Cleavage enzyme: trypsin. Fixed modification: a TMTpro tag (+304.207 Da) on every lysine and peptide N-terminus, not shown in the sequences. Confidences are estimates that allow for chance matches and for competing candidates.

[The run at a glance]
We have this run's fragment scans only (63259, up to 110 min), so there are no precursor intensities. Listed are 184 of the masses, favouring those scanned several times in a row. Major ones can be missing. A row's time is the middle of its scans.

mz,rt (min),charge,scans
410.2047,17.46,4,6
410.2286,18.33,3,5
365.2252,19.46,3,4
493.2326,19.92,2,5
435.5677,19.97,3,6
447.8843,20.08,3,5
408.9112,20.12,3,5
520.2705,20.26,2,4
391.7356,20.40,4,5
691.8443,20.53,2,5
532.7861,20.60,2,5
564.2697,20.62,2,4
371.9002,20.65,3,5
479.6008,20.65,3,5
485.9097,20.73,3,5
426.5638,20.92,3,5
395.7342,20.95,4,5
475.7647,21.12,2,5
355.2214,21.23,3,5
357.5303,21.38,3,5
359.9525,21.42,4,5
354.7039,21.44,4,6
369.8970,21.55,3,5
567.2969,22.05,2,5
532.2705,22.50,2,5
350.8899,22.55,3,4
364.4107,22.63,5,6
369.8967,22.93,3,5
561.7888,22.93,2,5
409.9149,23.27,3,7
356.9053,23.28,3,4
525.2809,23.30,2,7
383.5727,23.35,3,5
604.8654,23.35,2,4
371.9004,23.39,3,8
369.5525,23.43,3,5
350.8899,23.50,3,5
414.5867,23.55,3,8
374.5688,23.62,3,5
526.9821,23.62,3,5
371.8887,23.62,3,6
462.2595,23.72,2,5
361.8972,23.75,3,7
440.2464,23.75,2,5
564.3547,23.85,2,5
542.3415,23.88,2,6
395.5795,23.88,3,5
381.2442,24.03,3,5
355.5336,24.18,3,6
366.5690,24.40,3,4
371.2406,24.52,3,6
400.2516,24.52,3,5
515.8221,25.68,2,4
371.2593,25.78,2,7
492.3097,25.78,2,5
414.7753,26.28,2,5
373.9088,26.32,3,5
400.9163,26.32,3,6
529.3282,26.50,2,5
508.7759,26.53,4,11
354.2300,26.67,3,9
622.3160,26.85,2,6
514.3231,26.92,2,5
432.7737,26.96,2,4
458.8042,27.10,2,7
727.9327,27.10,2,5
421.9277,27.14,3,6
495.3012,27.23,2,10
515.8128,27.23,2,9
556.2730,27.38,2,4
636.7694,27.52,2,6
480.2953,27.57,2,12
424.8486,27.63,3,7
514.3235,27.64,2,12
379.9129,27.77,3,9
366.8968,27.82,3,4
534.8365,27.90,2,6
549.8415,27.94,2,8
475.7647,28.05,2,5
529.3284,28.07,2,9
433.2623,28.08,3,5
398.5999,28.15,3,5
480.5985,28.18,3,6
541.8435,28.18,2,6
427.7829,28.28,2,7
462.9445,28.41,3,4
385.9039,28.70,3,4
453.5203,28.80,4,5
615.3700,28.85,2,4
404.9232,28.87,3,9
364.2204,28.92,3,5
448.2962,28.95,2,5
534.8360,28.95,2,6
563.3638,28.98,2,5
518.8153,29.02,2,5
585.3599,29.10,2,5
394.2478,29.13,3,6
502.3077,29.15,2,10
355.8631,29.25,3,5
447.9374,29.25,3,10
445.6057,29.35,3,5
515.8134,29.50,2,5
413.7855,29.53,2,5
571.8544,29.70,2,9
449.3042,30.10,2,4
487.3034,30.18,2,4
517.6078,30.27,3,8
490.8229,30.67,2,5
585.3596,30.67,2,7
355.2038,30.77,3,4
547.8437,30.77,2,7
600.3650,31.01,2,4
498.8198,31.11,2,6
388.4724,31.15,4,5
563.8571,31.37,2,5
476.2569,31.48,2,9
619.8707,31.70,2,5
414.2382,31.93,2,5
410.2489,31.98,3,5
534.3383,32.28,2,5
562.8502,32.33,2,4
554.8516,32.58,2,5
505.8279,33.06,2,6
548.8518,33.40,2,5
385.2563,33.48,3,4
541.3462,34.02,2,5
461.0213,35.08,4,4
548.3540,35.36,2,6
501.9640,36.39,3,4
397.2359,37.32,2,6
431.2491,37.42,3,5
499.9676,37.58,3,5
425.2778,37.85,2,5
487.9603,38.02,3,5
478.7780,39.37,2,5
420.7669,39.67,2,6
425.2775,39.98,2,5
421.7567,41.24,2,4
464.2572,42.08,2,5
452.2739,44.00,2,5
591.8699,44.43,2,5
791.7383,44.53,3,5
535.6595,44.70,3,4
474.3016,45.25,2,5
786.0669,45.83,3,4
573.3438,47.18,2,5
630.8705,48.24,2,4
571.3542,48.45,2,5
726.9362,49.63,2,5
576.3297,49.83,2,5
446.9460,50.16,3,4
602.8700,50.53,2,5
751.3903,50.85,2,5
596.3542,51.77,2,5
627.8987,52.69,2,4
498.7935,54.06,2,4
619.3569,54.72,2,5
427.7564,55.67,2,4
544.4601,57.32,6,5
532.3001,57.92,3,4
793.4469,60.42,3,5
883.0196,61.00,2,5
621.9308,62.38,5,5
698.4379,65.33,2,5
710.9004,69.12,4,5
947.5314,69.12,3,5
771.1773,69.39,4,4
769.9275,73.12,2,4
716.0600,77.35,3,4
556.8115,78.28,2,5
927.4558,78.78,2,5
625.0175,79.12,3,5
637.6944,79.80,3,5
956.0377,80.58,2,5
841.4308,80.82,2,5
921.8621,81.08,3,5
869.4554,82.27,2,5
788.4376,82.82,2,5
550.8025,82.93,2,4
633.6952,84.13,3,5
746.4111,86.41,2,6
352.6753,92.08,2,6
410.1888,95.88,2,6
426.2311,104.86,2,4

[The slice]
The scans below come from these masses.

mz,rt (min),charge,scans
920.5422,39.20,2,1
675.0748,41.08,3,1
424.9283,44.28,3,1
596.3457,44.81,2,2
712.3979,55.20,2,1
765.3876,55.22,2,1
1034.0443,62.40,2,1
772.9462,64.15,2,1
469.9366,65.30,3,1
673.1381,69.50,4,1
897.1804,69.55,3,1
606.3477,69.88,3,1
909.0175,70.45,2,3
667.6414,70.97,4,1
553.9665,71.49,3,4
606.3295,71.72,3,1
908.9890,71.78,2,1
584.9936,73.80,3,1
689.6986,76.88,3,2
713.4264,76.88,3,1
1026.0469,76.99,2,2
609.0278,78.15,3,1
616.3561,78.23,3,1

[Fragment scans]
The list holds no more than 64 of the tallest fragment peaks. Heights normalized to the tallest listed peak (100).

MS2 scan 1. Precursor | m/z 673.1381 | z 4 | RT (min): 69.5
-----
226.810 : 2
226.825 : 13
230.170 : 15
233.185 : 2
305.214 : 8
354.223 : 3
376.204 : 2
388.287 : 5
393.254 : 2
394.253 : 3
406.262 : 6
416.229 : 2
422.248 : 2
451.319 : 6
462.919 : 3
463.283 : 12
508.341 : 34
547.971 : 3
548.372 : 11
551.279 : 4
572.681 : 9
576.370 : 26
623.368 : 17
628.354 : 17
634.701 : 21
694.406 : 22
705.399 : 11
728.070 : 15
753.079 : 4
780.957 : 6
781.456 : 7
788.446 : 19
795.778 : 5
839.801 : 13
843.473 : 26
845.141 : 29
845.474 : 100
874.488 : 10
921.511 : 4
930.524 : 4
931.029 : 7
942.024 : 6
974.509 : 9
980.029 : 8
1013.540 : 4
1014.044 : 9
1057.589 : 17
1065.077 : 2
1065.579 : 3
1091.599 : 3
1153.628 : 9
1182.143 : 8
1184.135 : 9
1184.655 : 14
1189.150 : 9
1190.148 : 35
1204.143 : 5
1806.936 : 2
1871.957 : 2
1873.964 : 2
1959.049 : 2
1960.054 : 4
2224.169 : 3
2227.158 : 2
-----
Assignments: no ion series assigned
Candidates, best first: none found

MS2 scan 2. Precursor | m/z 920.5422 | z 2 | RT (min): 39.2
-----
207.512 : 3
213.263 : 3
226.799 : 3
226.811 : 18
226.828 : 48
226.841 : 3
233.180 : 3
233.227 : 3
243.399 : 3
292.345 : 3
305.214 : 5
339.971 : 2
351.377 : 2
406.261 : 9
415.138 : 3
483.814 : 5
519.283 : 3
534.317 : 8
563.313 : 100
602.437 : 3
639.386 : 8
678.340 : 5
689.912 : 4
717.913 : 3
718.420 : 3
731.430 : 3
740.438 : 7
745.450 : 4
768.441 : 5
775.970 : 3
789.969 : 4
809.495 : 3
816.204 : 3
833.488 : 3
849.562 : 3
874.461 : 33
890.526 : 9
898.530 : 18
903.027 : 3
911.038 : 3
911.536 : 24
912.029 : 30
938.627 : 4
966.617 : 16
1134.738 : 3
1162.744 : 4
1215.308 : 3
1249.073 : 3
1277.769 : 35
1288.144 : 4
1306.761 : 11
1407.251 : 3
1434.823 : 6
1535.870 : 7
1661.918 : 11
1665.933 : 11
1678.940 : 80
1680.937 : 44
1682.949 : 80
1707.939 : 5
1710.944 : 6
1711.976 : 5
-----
Assignments: 305.21 cleaved tag | 406.26 b1 | 534.32 b2 | 563.31 y5 | 639.39 b6 2+ | 678.34 y6 | 689.91 b7 2+ | 717.91 y10 2+ | 718.42 y10 2+ iso1 | 731.43 b8-H2O 2+ | 740.44 b8 2+ | 789.97 b9 2+ | 833.49 b10 2+ | 874.46 y8 | 911.54 p-H2O 2+ | 912.03 p-NH3 2+ | 938.63 a3 | 966.62 b3 | 1162.74 b5 | 1277.77 b6 | 1306.76 y9 | 1434.82 y10
Candidates, best first:
* TQKPVDTTVSR, confident, 99%

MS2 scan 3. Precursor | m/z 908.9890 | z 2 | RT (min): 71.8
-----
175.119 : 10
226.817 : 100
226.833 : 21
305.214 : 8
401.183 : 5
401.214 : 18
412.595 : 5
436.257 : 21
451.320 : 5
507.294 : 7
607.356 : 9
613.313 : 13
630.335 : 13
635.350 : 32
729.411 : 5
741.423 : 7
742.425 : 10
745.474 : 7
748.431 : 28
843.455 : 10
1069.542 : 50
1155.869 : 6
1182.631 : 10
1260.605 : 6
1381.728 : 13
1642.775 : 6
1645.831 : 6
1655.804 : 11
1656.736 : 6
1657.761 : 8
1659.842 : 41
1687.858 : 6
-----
Assignments: 175.12 y1 | 305.21 cleaved tag | 436.26 b1 | 507.29 b2 | 607.36 a3 | 613.31 y5-NH3 | 630.34 y5 | 635.35 b3 | 729.41 y6 | 748.43 b4 | 843.46 y7 | 1069.54 y9 | 1182.63 y10 | 1381.73 y12
Candidates, best first:
* MAQIPENVPMNLR, confident, 99%

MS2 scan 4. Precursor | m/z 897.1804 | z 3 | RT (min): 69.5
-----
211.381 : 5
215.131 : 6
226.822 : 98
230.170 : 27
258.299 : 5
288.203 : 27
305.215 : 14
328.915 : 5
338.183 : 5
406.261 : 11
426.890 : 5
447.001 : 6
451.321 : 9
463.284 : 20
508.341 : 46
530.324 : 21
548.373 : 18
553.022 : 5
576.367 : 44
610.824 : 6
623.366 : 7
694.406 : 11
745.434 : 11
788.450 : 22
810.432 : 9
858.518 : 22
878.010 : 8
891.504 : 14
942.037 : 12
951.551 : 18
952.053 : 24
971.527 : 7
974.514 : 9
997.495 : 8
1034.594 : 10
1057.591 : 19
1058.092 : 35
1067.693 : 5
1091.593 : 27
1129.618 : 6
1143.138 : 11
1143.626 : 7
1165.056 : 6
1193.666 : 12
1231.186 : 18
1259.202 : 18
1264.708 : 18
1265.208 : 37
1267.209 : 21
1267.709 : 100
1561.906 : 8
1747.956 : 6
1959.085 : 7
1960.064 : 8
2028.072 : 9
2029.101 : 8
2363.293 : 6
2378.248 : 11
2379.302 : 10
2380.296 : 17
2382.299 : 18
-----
Assignments: no ion series assigned
Candidates, best first: none found

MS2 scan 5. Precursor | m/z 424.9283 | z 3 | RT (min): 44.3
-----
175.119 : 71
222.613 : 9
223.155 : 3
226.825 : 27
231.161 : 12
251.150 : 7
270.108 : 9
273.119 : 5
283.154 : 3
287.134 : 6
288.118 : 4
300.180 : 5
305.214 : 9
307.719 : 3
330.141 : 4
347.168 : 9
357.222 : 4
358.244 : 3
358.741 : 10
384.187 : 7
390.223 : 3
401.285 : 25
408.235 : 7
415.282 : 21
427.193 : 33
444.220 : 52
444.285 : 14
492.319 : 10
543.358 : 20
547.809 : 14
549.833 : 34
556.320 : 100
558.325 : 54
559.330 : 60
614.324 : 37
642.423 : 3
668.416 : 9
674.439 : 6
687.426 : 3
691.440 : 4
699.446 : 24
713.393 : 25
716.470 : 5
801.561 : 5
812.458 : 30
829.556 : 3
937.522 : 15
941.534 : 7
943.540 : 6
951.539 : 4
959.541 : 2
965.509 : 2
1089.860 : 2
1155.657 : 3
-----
Assignments: 175.12 y1 | 222.61 y4 2+ | 231.16 b1 2+ | 270.11 internal PGD | 273.12 y2-NH3 | 305.21 cleaved tag | 330.14 y3-NH3 | 347.17 y3 | 358.74 b4 2+ | 415.28 b5 2+ | 427.19 y4-NH3 | 444.22 y4 | 492.32 b7 2+ | 543.36 b2-NH3 | 549.83 b8 2+ | 614.32 y6 | 642.42 b3-NH3 | 699.45 b4-NH3 | 713.39 y7 | 716.47 b4 | 801.56 a5 | 812.46 y8 | 829.56 b5
Candidates, best first:
* RVVGLPGDR, confident, 99%

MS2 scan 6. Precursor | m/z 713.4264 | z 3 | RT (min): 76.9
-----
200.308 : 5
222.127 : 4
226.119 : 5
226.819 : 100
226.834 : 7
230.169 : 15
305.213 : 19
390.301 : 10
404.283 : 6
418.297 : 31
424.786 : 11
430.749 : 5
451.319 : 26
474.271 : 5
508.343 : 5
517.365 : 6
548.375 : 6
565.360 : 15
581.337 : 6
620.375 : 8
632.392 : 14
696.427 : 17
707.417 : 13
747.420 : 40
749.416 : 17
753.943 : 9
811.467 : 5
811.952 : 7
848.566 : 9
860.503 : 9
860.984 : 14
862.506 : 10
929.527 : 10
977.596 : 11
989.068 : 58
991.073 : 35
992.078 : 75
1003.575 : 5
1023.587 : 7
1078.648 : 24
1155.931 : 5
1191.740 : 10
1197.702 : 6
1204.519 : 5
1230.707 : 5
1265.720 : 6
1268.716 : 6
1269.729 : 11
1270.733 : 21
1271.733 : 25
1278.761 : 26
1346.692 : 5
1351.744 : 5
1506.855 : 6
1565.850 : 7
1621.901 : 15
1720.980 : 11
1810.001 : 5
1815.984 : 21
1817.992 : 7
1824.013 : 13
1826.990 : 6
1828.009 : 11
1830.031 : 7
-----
Assignments: 305.21 cleaved tag | 390.30 a1 | 418.30 b1 | 424.79 y5 2+ | 517.37 b2 | 632.39 b3 | 696.43 y10 2+ | 707.42 p-H2O 3+ | 747.42 b4 | 753.94 y11 2+ | 811.47 y12 2+ | 848.57 y5 | 860.50 b5 | 860.98 y13 2+ | 929.53 b6-H2O | 977.60 y6 | 1078.65 y7 | 1191.74 y8 | 1278.76 y9 | 1506.86 y11 | 1621.90 y12 | 1720.98 y13
Candidates, best first:
* IVDDISITEAAVKR, confident, 99%

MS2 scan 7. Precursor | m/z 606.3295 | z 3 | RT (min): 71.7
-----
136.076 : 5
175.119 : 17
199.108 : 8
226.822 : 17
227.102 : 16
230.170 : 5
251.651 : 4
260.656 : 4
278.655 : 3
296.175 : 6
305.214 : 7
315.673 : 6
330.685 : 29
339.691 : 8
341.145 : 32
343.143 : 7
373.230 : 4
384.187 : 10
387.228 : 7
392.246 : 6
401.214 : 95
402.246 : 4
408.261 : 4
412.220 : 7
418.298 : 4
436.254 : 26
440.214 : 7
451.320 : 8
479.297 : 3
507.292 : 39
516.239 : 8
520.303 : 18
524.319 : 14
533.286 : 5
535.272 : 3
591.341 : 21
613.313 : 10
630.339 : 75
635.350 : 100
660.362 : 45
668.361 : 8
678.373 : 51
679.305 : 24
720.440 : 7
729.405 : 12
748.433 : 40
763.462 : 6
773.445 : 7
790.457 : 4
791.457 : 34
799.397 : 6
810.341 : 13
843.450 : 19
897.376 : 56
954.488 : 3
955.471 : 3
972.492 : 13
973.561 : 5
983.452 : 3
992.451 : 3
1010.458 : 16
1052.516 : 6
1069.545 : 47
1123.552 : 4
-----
The same neutral mass as scan 3, at another charge and at about the same time. Recurring here: scan 3's b2, b3, b4, y1, y5, y6, y7 and y9.
Assignments: 175.12 y1 | 305.21 cleaved tag | 315.67 y5 2+ | 341.15 internal PEN | 343.14 internal PMN | 402.25 y3 | 408.26 a1 | 436.25 b1 | 440.21 internal PENV | 479.30 a2 | 507.29 b2 | 533.29 y4 | 535.27 y9 2+ | 613.31 y5-NH3 | 630.34 y5 | 635.35 b3 | 720.44 a4 | 729.41 y6 | 748.43 b4 | 843.45 y7 | 954.49 y8-H2O | 955.47 y8-NH3 | 972.49 y8 | 1052.52 y9-NH3 | 1069.55 y9
Candidates, best first:
* MAQIPENVPMNLR, confident, 99%

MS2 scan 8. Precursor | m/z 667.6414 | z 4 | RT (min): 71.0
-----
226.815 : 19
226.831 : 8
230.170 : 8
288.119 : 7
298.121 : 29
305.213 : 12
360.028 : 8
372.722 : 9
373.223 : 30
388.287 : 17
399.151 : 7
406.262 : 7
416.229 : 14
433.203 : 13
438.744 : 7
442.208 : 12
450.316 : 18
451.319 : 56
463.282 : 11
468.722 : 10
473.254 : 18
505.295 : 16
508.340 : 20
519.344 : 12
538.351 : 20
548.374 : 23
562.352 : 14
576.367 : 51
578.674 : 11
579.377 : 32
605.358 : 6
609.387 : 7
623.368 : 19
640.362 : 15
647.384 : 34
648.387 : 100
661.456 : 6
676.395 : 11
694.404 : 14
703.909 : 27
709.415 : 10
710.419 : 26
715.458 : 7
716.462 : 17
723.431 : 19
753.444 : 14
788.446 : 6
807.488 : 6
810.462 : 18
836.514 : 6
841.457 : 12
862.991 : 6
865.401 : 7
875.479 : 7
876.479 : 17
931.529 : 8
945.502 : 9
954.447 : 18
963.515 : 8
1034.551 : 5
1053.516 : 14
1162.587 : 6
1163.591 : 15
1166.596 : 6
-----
Assignments: 305.21 cleaved tag | 399.15 internal PDAD | 406.26 b1 | 451.32 y1 | 463.28 b2 | 508.34 y2 | 548.37 a3 | 576.37 b3 | 605.36 y3-H2O | 623.37 y3 | 676.40 y4-H2O | 694.40 y4 | 703.91 b8 2+ | 753.44 b9 2+ | 788.45 b5 | 807.49 y5 | 810.46 b10 2+
Candidates, best first:
* TGIPDADKVNIQIADGK, confident, 99%
Probable co-eluting peptide: FDDNSAVLINASK [z=3] - 538.35 y2 | 609.39 y3 | 723.43 y4 | 836.51 y5 | 954.45 b6 | 1053.52 b7 | 1166.60 b8

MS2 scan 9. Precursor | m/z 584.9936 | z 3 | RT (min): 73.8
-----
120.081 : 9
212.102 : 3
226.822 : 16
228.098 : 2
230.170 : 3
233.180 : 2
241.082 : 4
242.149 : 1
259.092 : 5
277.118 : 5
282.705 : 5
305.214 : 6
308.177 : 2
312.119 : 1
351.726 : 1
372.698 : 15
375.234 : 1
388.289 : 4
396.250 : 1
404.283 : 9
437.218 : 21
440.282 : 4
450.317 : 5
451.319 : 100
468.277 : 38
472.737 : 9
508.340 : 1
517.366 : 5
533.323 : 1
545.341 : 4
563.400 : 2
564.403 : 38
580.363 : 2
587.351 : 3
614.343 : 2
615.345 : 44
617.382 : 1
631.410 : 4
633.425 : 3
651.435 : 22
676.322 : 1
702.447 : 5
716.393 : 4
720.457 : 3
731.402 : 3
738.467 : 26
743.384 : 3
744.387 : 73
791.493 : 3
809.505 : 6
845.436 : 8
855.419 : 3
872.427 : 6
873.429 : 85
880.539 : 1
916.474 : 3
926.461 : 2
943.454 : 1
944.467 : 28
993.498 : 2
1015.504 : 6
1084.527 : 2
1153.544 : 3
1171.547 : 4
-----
Assignments: 120.08 immonium F | 241.08 internal EE-H2O | 259.09 internal EE | 277.12 internal FE | 282.71 y2 2+ | 305.21 cleaved tag | 396.25 y5-H2O 2+ | 440.28 a1 | 451.32 y1 | 468.28 b1 | 564.40 y2 | 587.35 a2 | 615.35 b2 | 633.43 y3-H2O | 651.44 y3 | 716.39 a3 | 720.46 y4-H2O | 738.47 y4 | 744.39 b3 | 791.49 y5-H2O | 809.51 y5 | 845.44 a4 | 855.42 b4-H2O | 873.43 b4 | 880.54 y6 | 916.47 a5 | 926.46 b5-H2O | 944.47 b5 | 1015.50 b6 | 1084.53 b7-H2O | 1171.55 b8-H2O
Candidates, best first:
* YFEEAASSLK, confident, 99%

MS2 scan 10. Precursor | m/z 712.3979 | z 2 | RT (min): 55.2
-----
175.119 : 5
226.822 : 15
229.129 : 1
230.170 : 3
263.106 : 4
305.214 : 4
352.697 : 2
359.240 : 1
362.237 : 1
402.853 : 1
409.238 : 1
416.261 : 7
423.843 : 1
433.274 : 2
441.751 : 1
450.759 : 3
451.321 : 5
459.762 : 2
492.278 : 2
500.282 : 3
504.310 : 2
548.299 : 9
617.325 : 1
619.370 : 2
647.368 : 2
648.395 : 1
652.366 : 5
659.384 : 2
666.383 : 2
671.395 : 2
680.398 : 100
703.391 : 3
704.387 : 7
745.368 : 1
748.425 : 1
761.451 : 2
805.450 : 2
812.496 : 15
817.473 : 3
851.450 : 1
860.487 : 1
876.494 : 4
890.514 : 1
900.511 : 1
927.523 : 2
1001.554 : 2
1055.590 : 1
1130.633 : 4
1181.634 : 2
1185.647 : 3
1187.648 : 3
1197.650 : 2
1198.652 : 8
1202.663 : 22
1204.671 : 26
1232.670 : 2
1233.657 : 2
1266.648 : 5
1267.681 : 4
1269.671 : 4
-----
Assignments: 175.12 y1 | 229.13 y2-NH3 | 305.21 cleaved tag | 359.24 y3 | 362.24 b1 | 433.27 b2 | 548.30 b3 | 619.37 a4 | 647.37 b4 | 680.40 p-CH4SO 2+ | 703.39 p-H2O 2+ | 704.39 b5 | 812.50 y8-CH4SO | 817.47 b6 | 876.49 y8 | 900.51 b7-H2O | 927.52 y9-CH4SO | 1001.55 b8-CH4SO
Candidates, best first:
* GADVGITM[Oxidation]IAR, fairly confident, 90%

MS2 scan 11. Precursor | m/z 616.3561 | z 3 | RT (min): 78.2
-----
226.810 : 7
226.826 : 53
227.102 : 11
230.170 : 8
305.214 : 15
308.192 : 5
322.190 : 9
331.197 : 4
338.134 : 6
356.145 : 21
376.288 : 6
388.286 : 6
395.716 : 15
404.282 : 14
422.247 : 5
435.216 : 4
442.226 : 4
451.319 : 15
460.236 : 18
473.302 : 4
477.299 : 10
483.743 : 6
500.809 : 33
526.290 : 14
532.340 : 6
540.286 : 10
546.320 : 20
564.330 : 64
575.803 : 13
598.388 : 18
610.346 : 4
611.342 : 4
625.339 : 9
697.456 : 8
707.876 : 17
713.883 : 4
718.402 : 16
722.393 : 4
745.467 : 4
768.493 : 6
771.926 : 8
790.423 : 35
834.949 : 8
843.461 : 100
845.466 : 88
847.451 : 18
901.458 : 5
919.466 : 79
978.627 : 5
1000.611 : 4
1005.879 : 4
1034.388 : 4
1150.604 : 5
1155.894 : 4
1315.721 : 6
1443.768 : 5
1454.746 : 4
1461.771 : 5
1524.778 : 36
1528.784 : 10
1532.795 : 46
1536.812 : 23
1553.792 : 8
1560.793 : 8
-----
Assignments: no ion series assigned
Candidates, best first: unknown

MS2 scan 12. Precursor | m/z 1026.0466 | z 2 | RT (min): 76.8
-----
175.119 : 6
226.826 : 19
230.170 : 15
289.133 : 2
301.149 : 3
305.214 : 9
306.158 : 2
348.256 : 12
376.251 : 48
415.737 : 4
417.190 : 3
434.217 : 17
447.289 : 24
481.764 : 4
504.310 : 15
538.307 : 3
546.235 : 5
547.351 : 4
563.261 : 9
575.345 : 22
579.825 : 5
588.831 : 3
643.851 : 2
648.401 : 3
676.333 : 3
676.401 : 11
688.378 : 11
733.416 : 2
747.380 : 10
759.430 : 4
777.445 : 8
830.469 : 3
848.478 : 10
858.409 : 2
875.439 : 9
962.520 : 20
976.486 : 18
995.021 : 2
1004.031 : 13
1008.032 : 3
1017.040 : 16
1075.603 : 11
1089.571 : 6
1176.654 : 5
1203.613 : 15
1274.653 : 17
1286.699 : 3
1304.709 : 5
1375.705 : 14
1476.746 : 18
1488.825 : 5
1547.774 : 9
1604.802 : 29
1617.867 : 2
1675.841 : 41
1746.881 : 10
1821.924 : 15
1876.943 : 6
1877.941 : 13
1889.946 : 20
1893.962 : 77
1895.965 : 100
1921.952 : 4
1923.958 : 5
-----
Assignments: 175.12 y1 | 289.13 y2-NH3 | 301.15 internal TQA | 305.21 cleaved tag | 306.16 y2 | 348.26 a1 | 376.25 b1 | 417.19 y3-NH3 | 434.22 y3 | 447.29 b2 | 504.31 b3 | 546.24 y4-NH3 | 547.35 a4 | 563.26 y4 | 575.35 b4 | 648.40 a5 | 676.40 b5 | 747.38 y6 | 759.43 b6-H2O | 777.45 b6 | 830.47 b7-H2O | 848.48 b7 | 858.41 y7-NH3 | 875.44 y7 | 962.52 b8 | 976.49 y8 | 1017.04 p-H2O 2+ | 1075.60 b9 | 1089.57 y9 | 1176.65 b10 | 1203.61 y10 | 1274.65 y11 | 1286.70 b11-H2O | 1304.71 b11 | 1375.71 y12 | 1476.75 y13 | 1488.83 b13 | 1547.77 y14 | 1604.80 y15 | 1617.87 b14 | 1675.84 y16
Candidates, best first:
* AAGATTANITQAIEQMR, confident, 99%

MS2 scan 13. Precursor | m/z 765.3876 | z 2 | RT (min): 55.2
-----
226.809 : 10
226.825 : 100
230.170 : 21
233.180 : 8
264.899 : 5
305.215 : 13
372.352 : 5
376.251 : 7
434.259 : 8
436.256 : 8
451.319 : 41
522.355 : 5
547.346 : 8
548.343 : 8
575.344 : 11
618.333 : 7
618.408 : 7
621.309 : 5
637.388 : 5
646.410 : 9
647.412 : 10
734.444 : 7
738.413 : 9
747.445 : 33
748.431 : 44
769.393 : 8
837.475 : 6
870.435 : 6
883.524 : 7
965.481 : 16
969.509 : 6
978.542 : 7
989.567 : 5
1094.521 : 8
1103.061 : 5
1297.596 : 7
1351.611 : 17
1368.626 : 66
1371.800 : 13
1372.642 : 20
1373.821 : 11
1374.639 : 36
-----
Assignments: 305.22 cleaved tag | 436.26 b1 | 769.39 b4 | 870.44 b5 | 965.48 y9 | 969.51 b6 | 1094.52 y10
Candidates, best first:
* MEGFTVSNANR, fairly confident, 85%

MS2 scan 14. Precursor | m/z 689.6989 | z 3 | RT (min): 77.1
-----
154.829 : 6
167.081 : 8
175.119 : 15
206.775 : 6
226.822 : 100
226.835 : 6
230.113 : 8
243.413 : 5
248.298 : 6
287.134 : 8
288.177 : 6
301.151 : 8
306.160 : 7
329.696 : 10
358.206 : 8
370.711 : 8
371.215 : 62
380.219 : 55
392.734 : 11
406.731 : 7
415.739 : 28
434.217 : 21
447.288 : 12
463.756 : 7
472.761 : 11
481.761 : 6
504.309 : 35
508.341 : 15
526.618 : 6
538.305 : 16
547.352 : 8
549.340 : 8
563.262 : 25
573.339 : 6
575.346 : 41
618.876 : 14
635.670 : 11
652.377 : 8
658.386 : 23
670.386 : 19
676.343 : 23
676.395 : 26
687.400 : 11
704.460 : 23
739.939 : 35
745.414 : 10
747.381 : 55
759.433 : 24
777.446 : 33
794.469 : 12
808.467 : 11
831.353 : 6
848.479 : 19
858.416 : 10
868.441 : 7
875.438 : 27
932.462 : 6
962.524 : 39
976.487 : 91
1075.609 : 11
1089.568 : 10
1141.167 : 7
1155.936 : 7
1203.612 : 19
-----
Compared with scan 12, the neutral mass is about 16.00 Da heavier. The peaks in common include scan 12's b3, b4, b5, b6, b7, b8, b9 and y1.
Assignments: 175.12 y1 | 230.11 internal GAT | 287.13 internal TAN | 301.15 internal TQA | 447.29 b2 | 504.31 b3 | 547.35 a4 | 575.35 b4 | 658.39 b5-H2O | 676.40 b5 | 759.43 b6-H2O | 777.45 b6 | 848.48 b7 | 962.52 b8 | 1075.61 b9
Candidates, best first:
* AAGATTANITQAIEQM[Oxidation]R, confident, 99%

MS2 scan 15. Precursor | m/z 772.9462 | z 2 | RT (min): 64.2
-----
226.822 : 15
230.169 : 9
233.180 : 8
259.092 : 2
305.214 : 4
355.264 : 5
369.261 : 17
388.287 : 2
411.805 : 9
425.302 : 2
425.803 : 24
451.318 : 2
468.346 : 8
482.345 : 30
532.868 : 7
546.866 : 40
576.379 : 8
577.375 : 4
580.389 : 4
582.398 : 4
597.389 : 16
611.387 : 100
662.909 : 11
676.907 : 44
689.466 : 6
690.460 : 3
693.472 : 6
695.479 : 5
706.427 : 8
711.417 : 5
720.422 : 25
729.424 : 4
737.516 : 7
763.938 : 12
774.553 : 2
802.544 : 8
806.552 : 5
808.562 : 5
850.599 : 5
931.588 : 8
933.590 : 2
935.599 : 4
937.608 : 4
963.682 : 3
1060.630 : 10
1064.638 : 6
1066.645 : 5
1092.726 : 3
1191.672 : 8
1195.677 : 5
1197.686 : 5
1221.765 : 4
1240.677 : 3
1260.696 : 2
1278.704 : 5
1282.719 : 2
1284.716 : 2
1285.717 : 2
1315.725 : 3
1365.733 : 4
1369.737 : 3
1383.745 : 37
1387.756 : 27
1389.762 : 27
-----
Assignments: 305.21 cleaved tag | 546.87 b4 2+ | 611.39 b5 2+ | 676.91 b6 2+ | 711.42 b7-H2O 2+ | 720.42 b7 2+ | 737.52 b1 | 763.94 p-H2O 2+ | 850.60 b2 | 963.68 b3 | 1092.73 b4 | 1221.77 b5
Candidates, best first:
* KIIEEMSS, leaning, 80%

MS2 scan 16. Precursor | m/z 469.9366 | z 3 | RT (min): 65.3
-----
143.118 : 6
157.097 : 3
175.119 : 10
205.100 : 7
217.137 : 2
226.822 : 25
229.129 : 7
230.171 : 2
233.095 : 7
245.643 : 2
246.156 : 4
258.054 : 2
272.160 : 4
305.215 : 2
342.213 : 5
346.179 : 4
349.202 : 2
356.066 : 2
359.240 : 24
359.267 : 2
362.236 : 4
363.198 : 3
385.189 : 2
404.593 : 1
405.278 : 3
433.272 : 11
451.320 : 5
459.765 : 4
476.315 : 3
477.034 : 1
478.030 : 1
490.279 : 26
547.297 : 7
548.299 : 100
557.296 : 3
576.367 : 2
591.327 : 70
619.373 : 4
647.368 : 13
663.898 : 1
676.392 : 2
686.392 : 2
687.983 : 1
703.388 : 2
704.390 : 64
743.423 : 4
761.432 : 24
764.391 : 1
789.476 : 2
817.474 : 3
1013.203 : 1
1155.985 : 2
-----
Against scan 10, this peptide measures about 15.99 Da lighter. Recurring here: that scan's b1, b2, b3, b4, b5, b6, y1 and y3.
Assignments: 157.10 internal VG | 175.12 y1 | 205.10 internal TM-CO | 229.13 y2-NH3 | 233.10 internal TM | 245.64 y4 2+ | 246.16 y2 | 272.16 internal GIT | 305.22 cleaved tag | 342.21 y3-NH3 | 346.18 internal ITM | 359.24 y3 | 362.24 b1 | 405.28 a2 | 433.27 b2 | 490.28 y4 | 548.30 b3 | 591.33 y5 | 619.37 a4 | 647.37 b4 | 676.39 a5 | 704.39 b5 | 743.42 y7-H2O | 761.43 y7 | 789.48 a6 | 817.47 b6
Candidates, best first:
* GADVGITMIAR, confident, 99%

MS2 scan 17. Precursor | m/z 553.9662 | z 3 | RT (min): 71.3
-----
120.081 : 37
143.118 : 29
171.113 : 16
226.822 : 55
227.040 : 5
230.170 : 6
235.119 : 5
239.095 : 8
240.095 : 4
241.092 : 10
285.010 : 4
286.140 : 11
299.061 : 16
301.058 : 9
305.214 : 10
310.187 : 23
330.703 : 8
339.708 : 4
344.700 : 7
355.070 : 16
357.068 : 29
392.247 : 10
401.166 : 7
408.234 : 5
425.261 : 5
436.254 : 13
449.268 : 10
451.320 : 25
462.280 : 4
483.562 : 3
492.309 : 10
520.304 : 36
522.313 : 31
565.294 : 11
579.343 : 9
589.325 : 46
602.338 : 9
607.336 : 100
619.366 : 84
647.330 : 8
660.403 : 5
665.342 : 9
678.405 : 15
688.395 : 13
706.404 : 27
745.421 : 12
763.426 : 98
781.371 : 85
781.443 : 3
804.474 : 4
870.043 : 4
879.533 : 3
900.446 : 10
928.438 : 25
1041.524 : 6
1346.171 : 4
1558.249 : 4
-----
Assignments: 120.08 immonium F | 305.21 cleaved tag | 310.19 y5 2+ | 408.23 y3-NH3 | 425.26 y3 | 436.25 b1 | 522.31 y4 | 565.29 b2 | 602.34 y5-NH3 | 619.37 y5 | 781.37 b4 | 900.45 a5 | 928.44 b5 | 1041.52 b6
Candidates, best first:
* METDFLPPHLR, confident, 99%

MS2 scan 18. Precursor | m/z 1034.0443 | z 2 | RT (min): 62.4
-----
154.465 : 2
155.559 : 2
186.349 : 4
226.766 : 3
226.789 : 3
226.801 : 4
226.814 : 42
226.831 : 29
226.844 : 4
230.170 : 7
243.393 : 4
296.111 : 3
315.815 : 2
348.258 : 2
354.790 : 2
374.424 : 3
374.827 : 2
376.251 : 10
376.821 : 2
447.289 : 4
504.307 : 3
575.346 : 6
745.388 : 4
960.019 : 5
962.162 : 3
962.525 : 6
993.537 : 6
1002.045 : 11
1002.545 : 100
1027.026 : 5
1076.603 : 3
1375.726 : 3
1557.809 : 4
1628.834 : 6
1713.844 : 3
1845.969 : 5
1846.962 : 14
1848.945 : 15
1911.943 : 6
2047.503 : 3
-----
The same neutral mass as scan 14, at another charge, but 15 min earlier. Recurring here: scan 14's b2, b3, b4 and b8.
Assignments: 348.26 a1 | 376.25 b1 | 447.29 b2 | 504.31 b3 | 575.35 b4 | 962.53 b8 | 1002.05 p-CH4SO 2+ | 1375.73 b12
Candidates, best first:
* AAGATTANITQAIEQM[Oxidation]R, fairly confident, 90%

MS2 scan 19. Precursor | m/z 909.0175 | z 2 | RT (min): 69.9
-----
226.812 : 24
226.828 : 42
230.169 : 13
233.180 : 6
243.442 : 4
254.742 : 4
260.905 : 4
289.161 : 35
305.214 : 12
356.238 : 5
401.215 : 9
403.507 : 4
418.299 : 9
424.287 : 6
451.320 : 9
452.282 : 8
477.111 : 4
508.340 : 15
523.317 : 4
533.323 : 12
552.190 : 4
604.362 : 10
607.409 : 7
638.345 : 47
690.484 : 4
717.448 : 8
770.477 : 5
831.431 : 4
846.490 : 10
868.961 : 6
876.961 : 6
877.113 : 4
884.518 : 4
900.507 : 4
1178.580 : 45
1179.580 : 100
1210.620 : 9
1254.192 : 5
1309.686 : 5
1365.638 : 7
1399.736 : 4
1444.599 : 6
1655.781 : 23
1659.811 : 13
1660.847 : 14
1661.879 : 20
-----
Assignments: 305.21 cleaved tag | 418.30 b1 | 451.32 y1 | 508.34 y2 | 533.32 b2 | 604.36 b3 | 607.41 y3 | 717.45 b4 | 770.48 y4 | 846.49 b5 | 884.52 y5 | 900.51 p-NH3 2+ | 1210.62 b8 | 1309.69 b9 | 1399.74 y10
Candidates, best first:
* LN[Deamidated]AIESNYVGK, confident, 99%

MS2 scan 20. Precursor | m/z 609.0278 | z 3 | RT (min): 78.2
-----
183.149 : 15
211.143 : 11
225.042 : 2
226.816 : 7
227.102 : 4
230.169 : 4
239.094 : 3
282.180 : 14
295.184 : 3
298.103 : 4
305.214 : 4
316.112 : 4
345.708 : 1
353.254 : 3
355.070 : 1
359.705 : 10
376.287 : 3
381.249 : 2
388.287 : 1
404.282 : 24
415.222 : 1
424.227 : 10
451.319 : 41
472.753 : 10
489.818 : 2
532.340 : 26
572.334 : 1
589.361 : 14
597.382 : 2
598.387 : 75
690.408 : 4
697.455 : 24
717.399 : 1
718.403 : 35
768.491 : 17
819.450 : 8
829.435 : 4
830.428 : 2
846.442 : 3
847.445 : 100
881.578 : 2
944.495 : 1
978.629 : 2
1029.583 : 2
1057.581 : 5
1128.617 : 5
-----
Assignments: 183.15 internal PL-CO | 211.14 internal PL | 227.10 internal EP | 282.18 internal PLA | 298.10 internal GEE-H2O | 305.21 cleaved tag | 316.11 internal GEE | 376.29 a1 | 381.25 internal PLAV | 404.28 b1 | 451.32 y1 | 489.82 y6 2+ | 532.34 b2 | 572.33 b3-NH3 | 589.36 b3 | 598.39 y2 | 690.41 a4 | 697.46 y3 | 718.40 b4 | 768.49 y4 | 819.45 a5 | 829.44 b5-H2O | 847.45 b5 | 881.58 y5 | 944.50 b6 | 978.63 y6 | 1029.58 a7 | 1057.58 b7 | 1128.62 b8
Candidates, best first:
* VQGEEPLAVFK, confident, 99%

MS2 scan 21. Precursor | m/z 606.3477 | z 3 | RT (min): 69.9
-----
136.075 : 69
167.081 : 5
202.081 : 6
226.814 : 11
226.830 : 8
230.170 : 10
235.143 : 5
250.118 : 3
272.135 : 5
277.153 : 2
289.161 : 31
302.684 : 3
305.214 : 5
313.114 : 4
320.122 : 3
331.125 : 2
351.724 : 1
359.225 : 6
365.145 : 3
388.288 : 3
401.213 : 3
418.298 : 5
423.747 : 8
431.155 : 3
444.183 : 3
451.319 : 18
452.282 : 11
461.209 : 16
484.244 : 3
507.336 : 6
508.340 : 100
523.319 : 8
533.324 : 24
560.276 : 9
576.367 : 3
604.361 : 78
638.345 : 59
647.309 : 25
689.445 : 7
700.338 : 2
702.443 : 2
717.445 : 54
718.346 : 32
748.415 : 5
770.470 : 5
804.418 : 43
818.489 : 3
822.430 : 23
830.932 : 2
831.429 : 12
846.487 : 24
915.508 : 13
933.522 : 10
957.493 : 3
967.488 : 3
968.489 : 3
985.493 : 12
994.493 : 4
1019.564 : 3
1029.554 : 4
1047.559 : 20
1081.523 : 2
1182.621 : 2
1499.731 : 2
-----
Same neutral mass as scan 19, in a different charge state and at about the same time. Recurring here: that scan's b1, b2, b3, b4, b5, y1, y2 and y4.
Assignments: 136.08 immonium Y | 202.08 internal SN | 305.21 cleaved tag | 313.11 internal ESN-H2O | 331.13 internal ESN | 365.15 internal SNY | 418.30 b1 | 451.32 y1 | 508.34 y2 | 533.32 b2 | 576.37 a3 | 604.36 b3 | 689.45 a4 | 717.45 b4 | 770.47 y4 | 818.49 a5 | 846.49 b5 | 915.51 b6-H2O | 933.52 b6 | 1019.56 a7 | 1029.55 b7-H2O | 1047.56 b7
Candidates, best first:
* LN[Deamidated]AIESNYVGK, confident, 99%

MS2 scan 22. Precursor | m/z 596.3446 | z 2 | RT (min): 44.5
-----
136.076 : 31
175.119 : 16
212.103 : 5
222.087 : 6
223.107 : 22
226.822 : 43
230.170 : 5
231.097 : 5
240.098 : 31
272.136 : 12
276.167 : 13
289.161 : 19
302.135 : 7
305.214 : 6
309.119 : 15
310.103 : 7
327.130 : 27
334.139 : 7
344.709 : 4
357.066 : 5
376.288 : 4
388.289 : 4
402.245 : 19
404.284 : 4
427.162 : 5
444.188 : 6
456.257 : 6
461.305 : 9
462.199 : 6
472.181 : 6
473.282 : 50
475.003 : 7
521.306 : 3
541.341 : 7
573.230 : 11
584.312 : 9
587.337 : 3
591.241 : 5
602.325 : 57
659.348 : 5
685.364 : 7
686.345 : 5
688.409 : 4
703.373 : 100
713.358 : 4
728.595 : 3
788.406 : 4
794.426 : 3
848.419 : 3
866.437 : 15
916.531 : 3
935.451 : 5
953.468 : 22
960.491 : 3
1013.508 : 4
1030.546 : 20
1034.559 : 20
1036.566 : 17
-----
Assignments: 175.12 y1 | 276.17 y2 | 305.21 cleaved tag | 376.29 a1 | 404.28 b1 | 541.34 b2 | 587.34 p-H2O 2+ | 688.41 b3 | 788.41 y6
Candidates, best first:
* VHFVETR, fairly confident, 90%

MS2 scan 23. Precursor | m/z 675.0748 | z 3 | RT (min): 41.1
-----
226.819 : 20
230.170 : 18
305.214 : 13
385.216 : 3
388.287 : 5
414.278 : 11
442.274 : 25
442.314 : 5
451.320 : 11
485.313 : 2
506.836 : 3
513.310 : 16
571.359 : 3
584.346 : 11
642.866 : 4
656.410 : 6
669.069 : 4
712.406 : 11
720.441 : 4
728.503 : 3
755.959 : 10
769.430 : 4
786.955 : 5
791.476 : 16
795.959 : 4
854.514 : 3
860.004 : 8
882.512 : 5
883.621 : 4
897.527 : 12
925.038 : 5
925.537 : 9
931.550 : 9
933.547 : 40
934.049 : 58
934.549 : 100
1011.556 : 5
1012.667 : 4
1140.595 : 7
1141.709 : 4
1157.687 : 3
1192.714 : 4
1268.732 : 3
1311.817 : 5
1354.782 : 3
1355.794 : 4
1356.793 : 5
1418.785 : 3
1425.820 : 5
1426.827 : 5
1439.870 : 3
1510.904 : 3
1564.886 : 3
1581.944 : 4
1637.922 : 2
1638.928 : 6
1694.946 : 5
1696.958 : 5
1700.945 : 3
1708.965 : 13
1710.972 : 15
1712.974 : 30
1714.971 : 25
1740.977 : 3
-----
Assignments: 305.21 cleaved tag | 385.22 b5 2+ | 414.28 a1 | 442.27 b1 | 442.31 y2 2+ | 451.32 y1 | 485.31 a2 | 506.84 y3 2+ | 513.31 b2 | 571.36 y4 2+ | 584.35 b3 | 656.41 y6 2+ | 669.07 p-H2O 3+ | 712.41 b4 | 720.44 y7 2+ | 755.96 y8 2+ | 769.43 b5 | 786.96 b9 2+ | 791.48 y9 2+ | 854.51 a6 | 882.51 b6 | 883.62 y2 | 1011.56 b7 | 1012.67 y3 | 1140.60 b8 | 1141.71 y4 | 1311.82 y6 | 1439.87 y7 | 1510.90 y8 | 1581.94 y9
Candidates, best first:
* HAAQGLEEKK, confident, 99%

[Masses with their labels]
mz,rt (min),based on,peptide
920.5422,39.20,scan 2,TQKPVDTTVSR
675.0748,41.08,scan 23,HAAQGLEEKK
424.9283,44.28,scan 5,RVVGLPGDR
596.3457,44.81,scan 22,VHFVETR
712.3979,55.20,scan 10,GADVGITM[Oxidation]IAR
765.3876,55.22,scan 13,MEGFTVSNANR
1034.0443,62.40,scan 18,AAGATTANITQAIEQM[Oxidation]R
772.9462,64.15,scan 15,KIIEEMSS (uncertain)
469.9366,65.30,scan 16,GADVGITMIAR
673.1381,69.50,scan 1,unlabelled
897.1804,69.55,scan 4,unlabelled
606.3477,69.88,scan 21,LN[Deamidated]AIESNYVGK
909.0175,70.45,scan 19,LN[Deamidated]AIESNYVGK
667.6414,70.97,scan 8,TGIPDADKVNIQIADGK
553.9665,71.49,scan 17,METDFLPPHLR
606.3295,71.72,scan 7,MAQIPENVPMNLR
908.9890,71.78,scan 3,MAQIPENVPMNLR
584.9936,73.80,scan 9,YFEEAASSLK
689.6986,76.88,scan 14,AAGATTANITQAIEQM[Oxidation]R
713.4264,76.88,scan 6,IVDDISITEAAVKR
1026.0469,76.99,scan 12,AAGATTANITQAIEQMR
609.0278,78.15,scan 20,VQGEEPLAVFK
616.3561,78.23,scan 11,unlabelled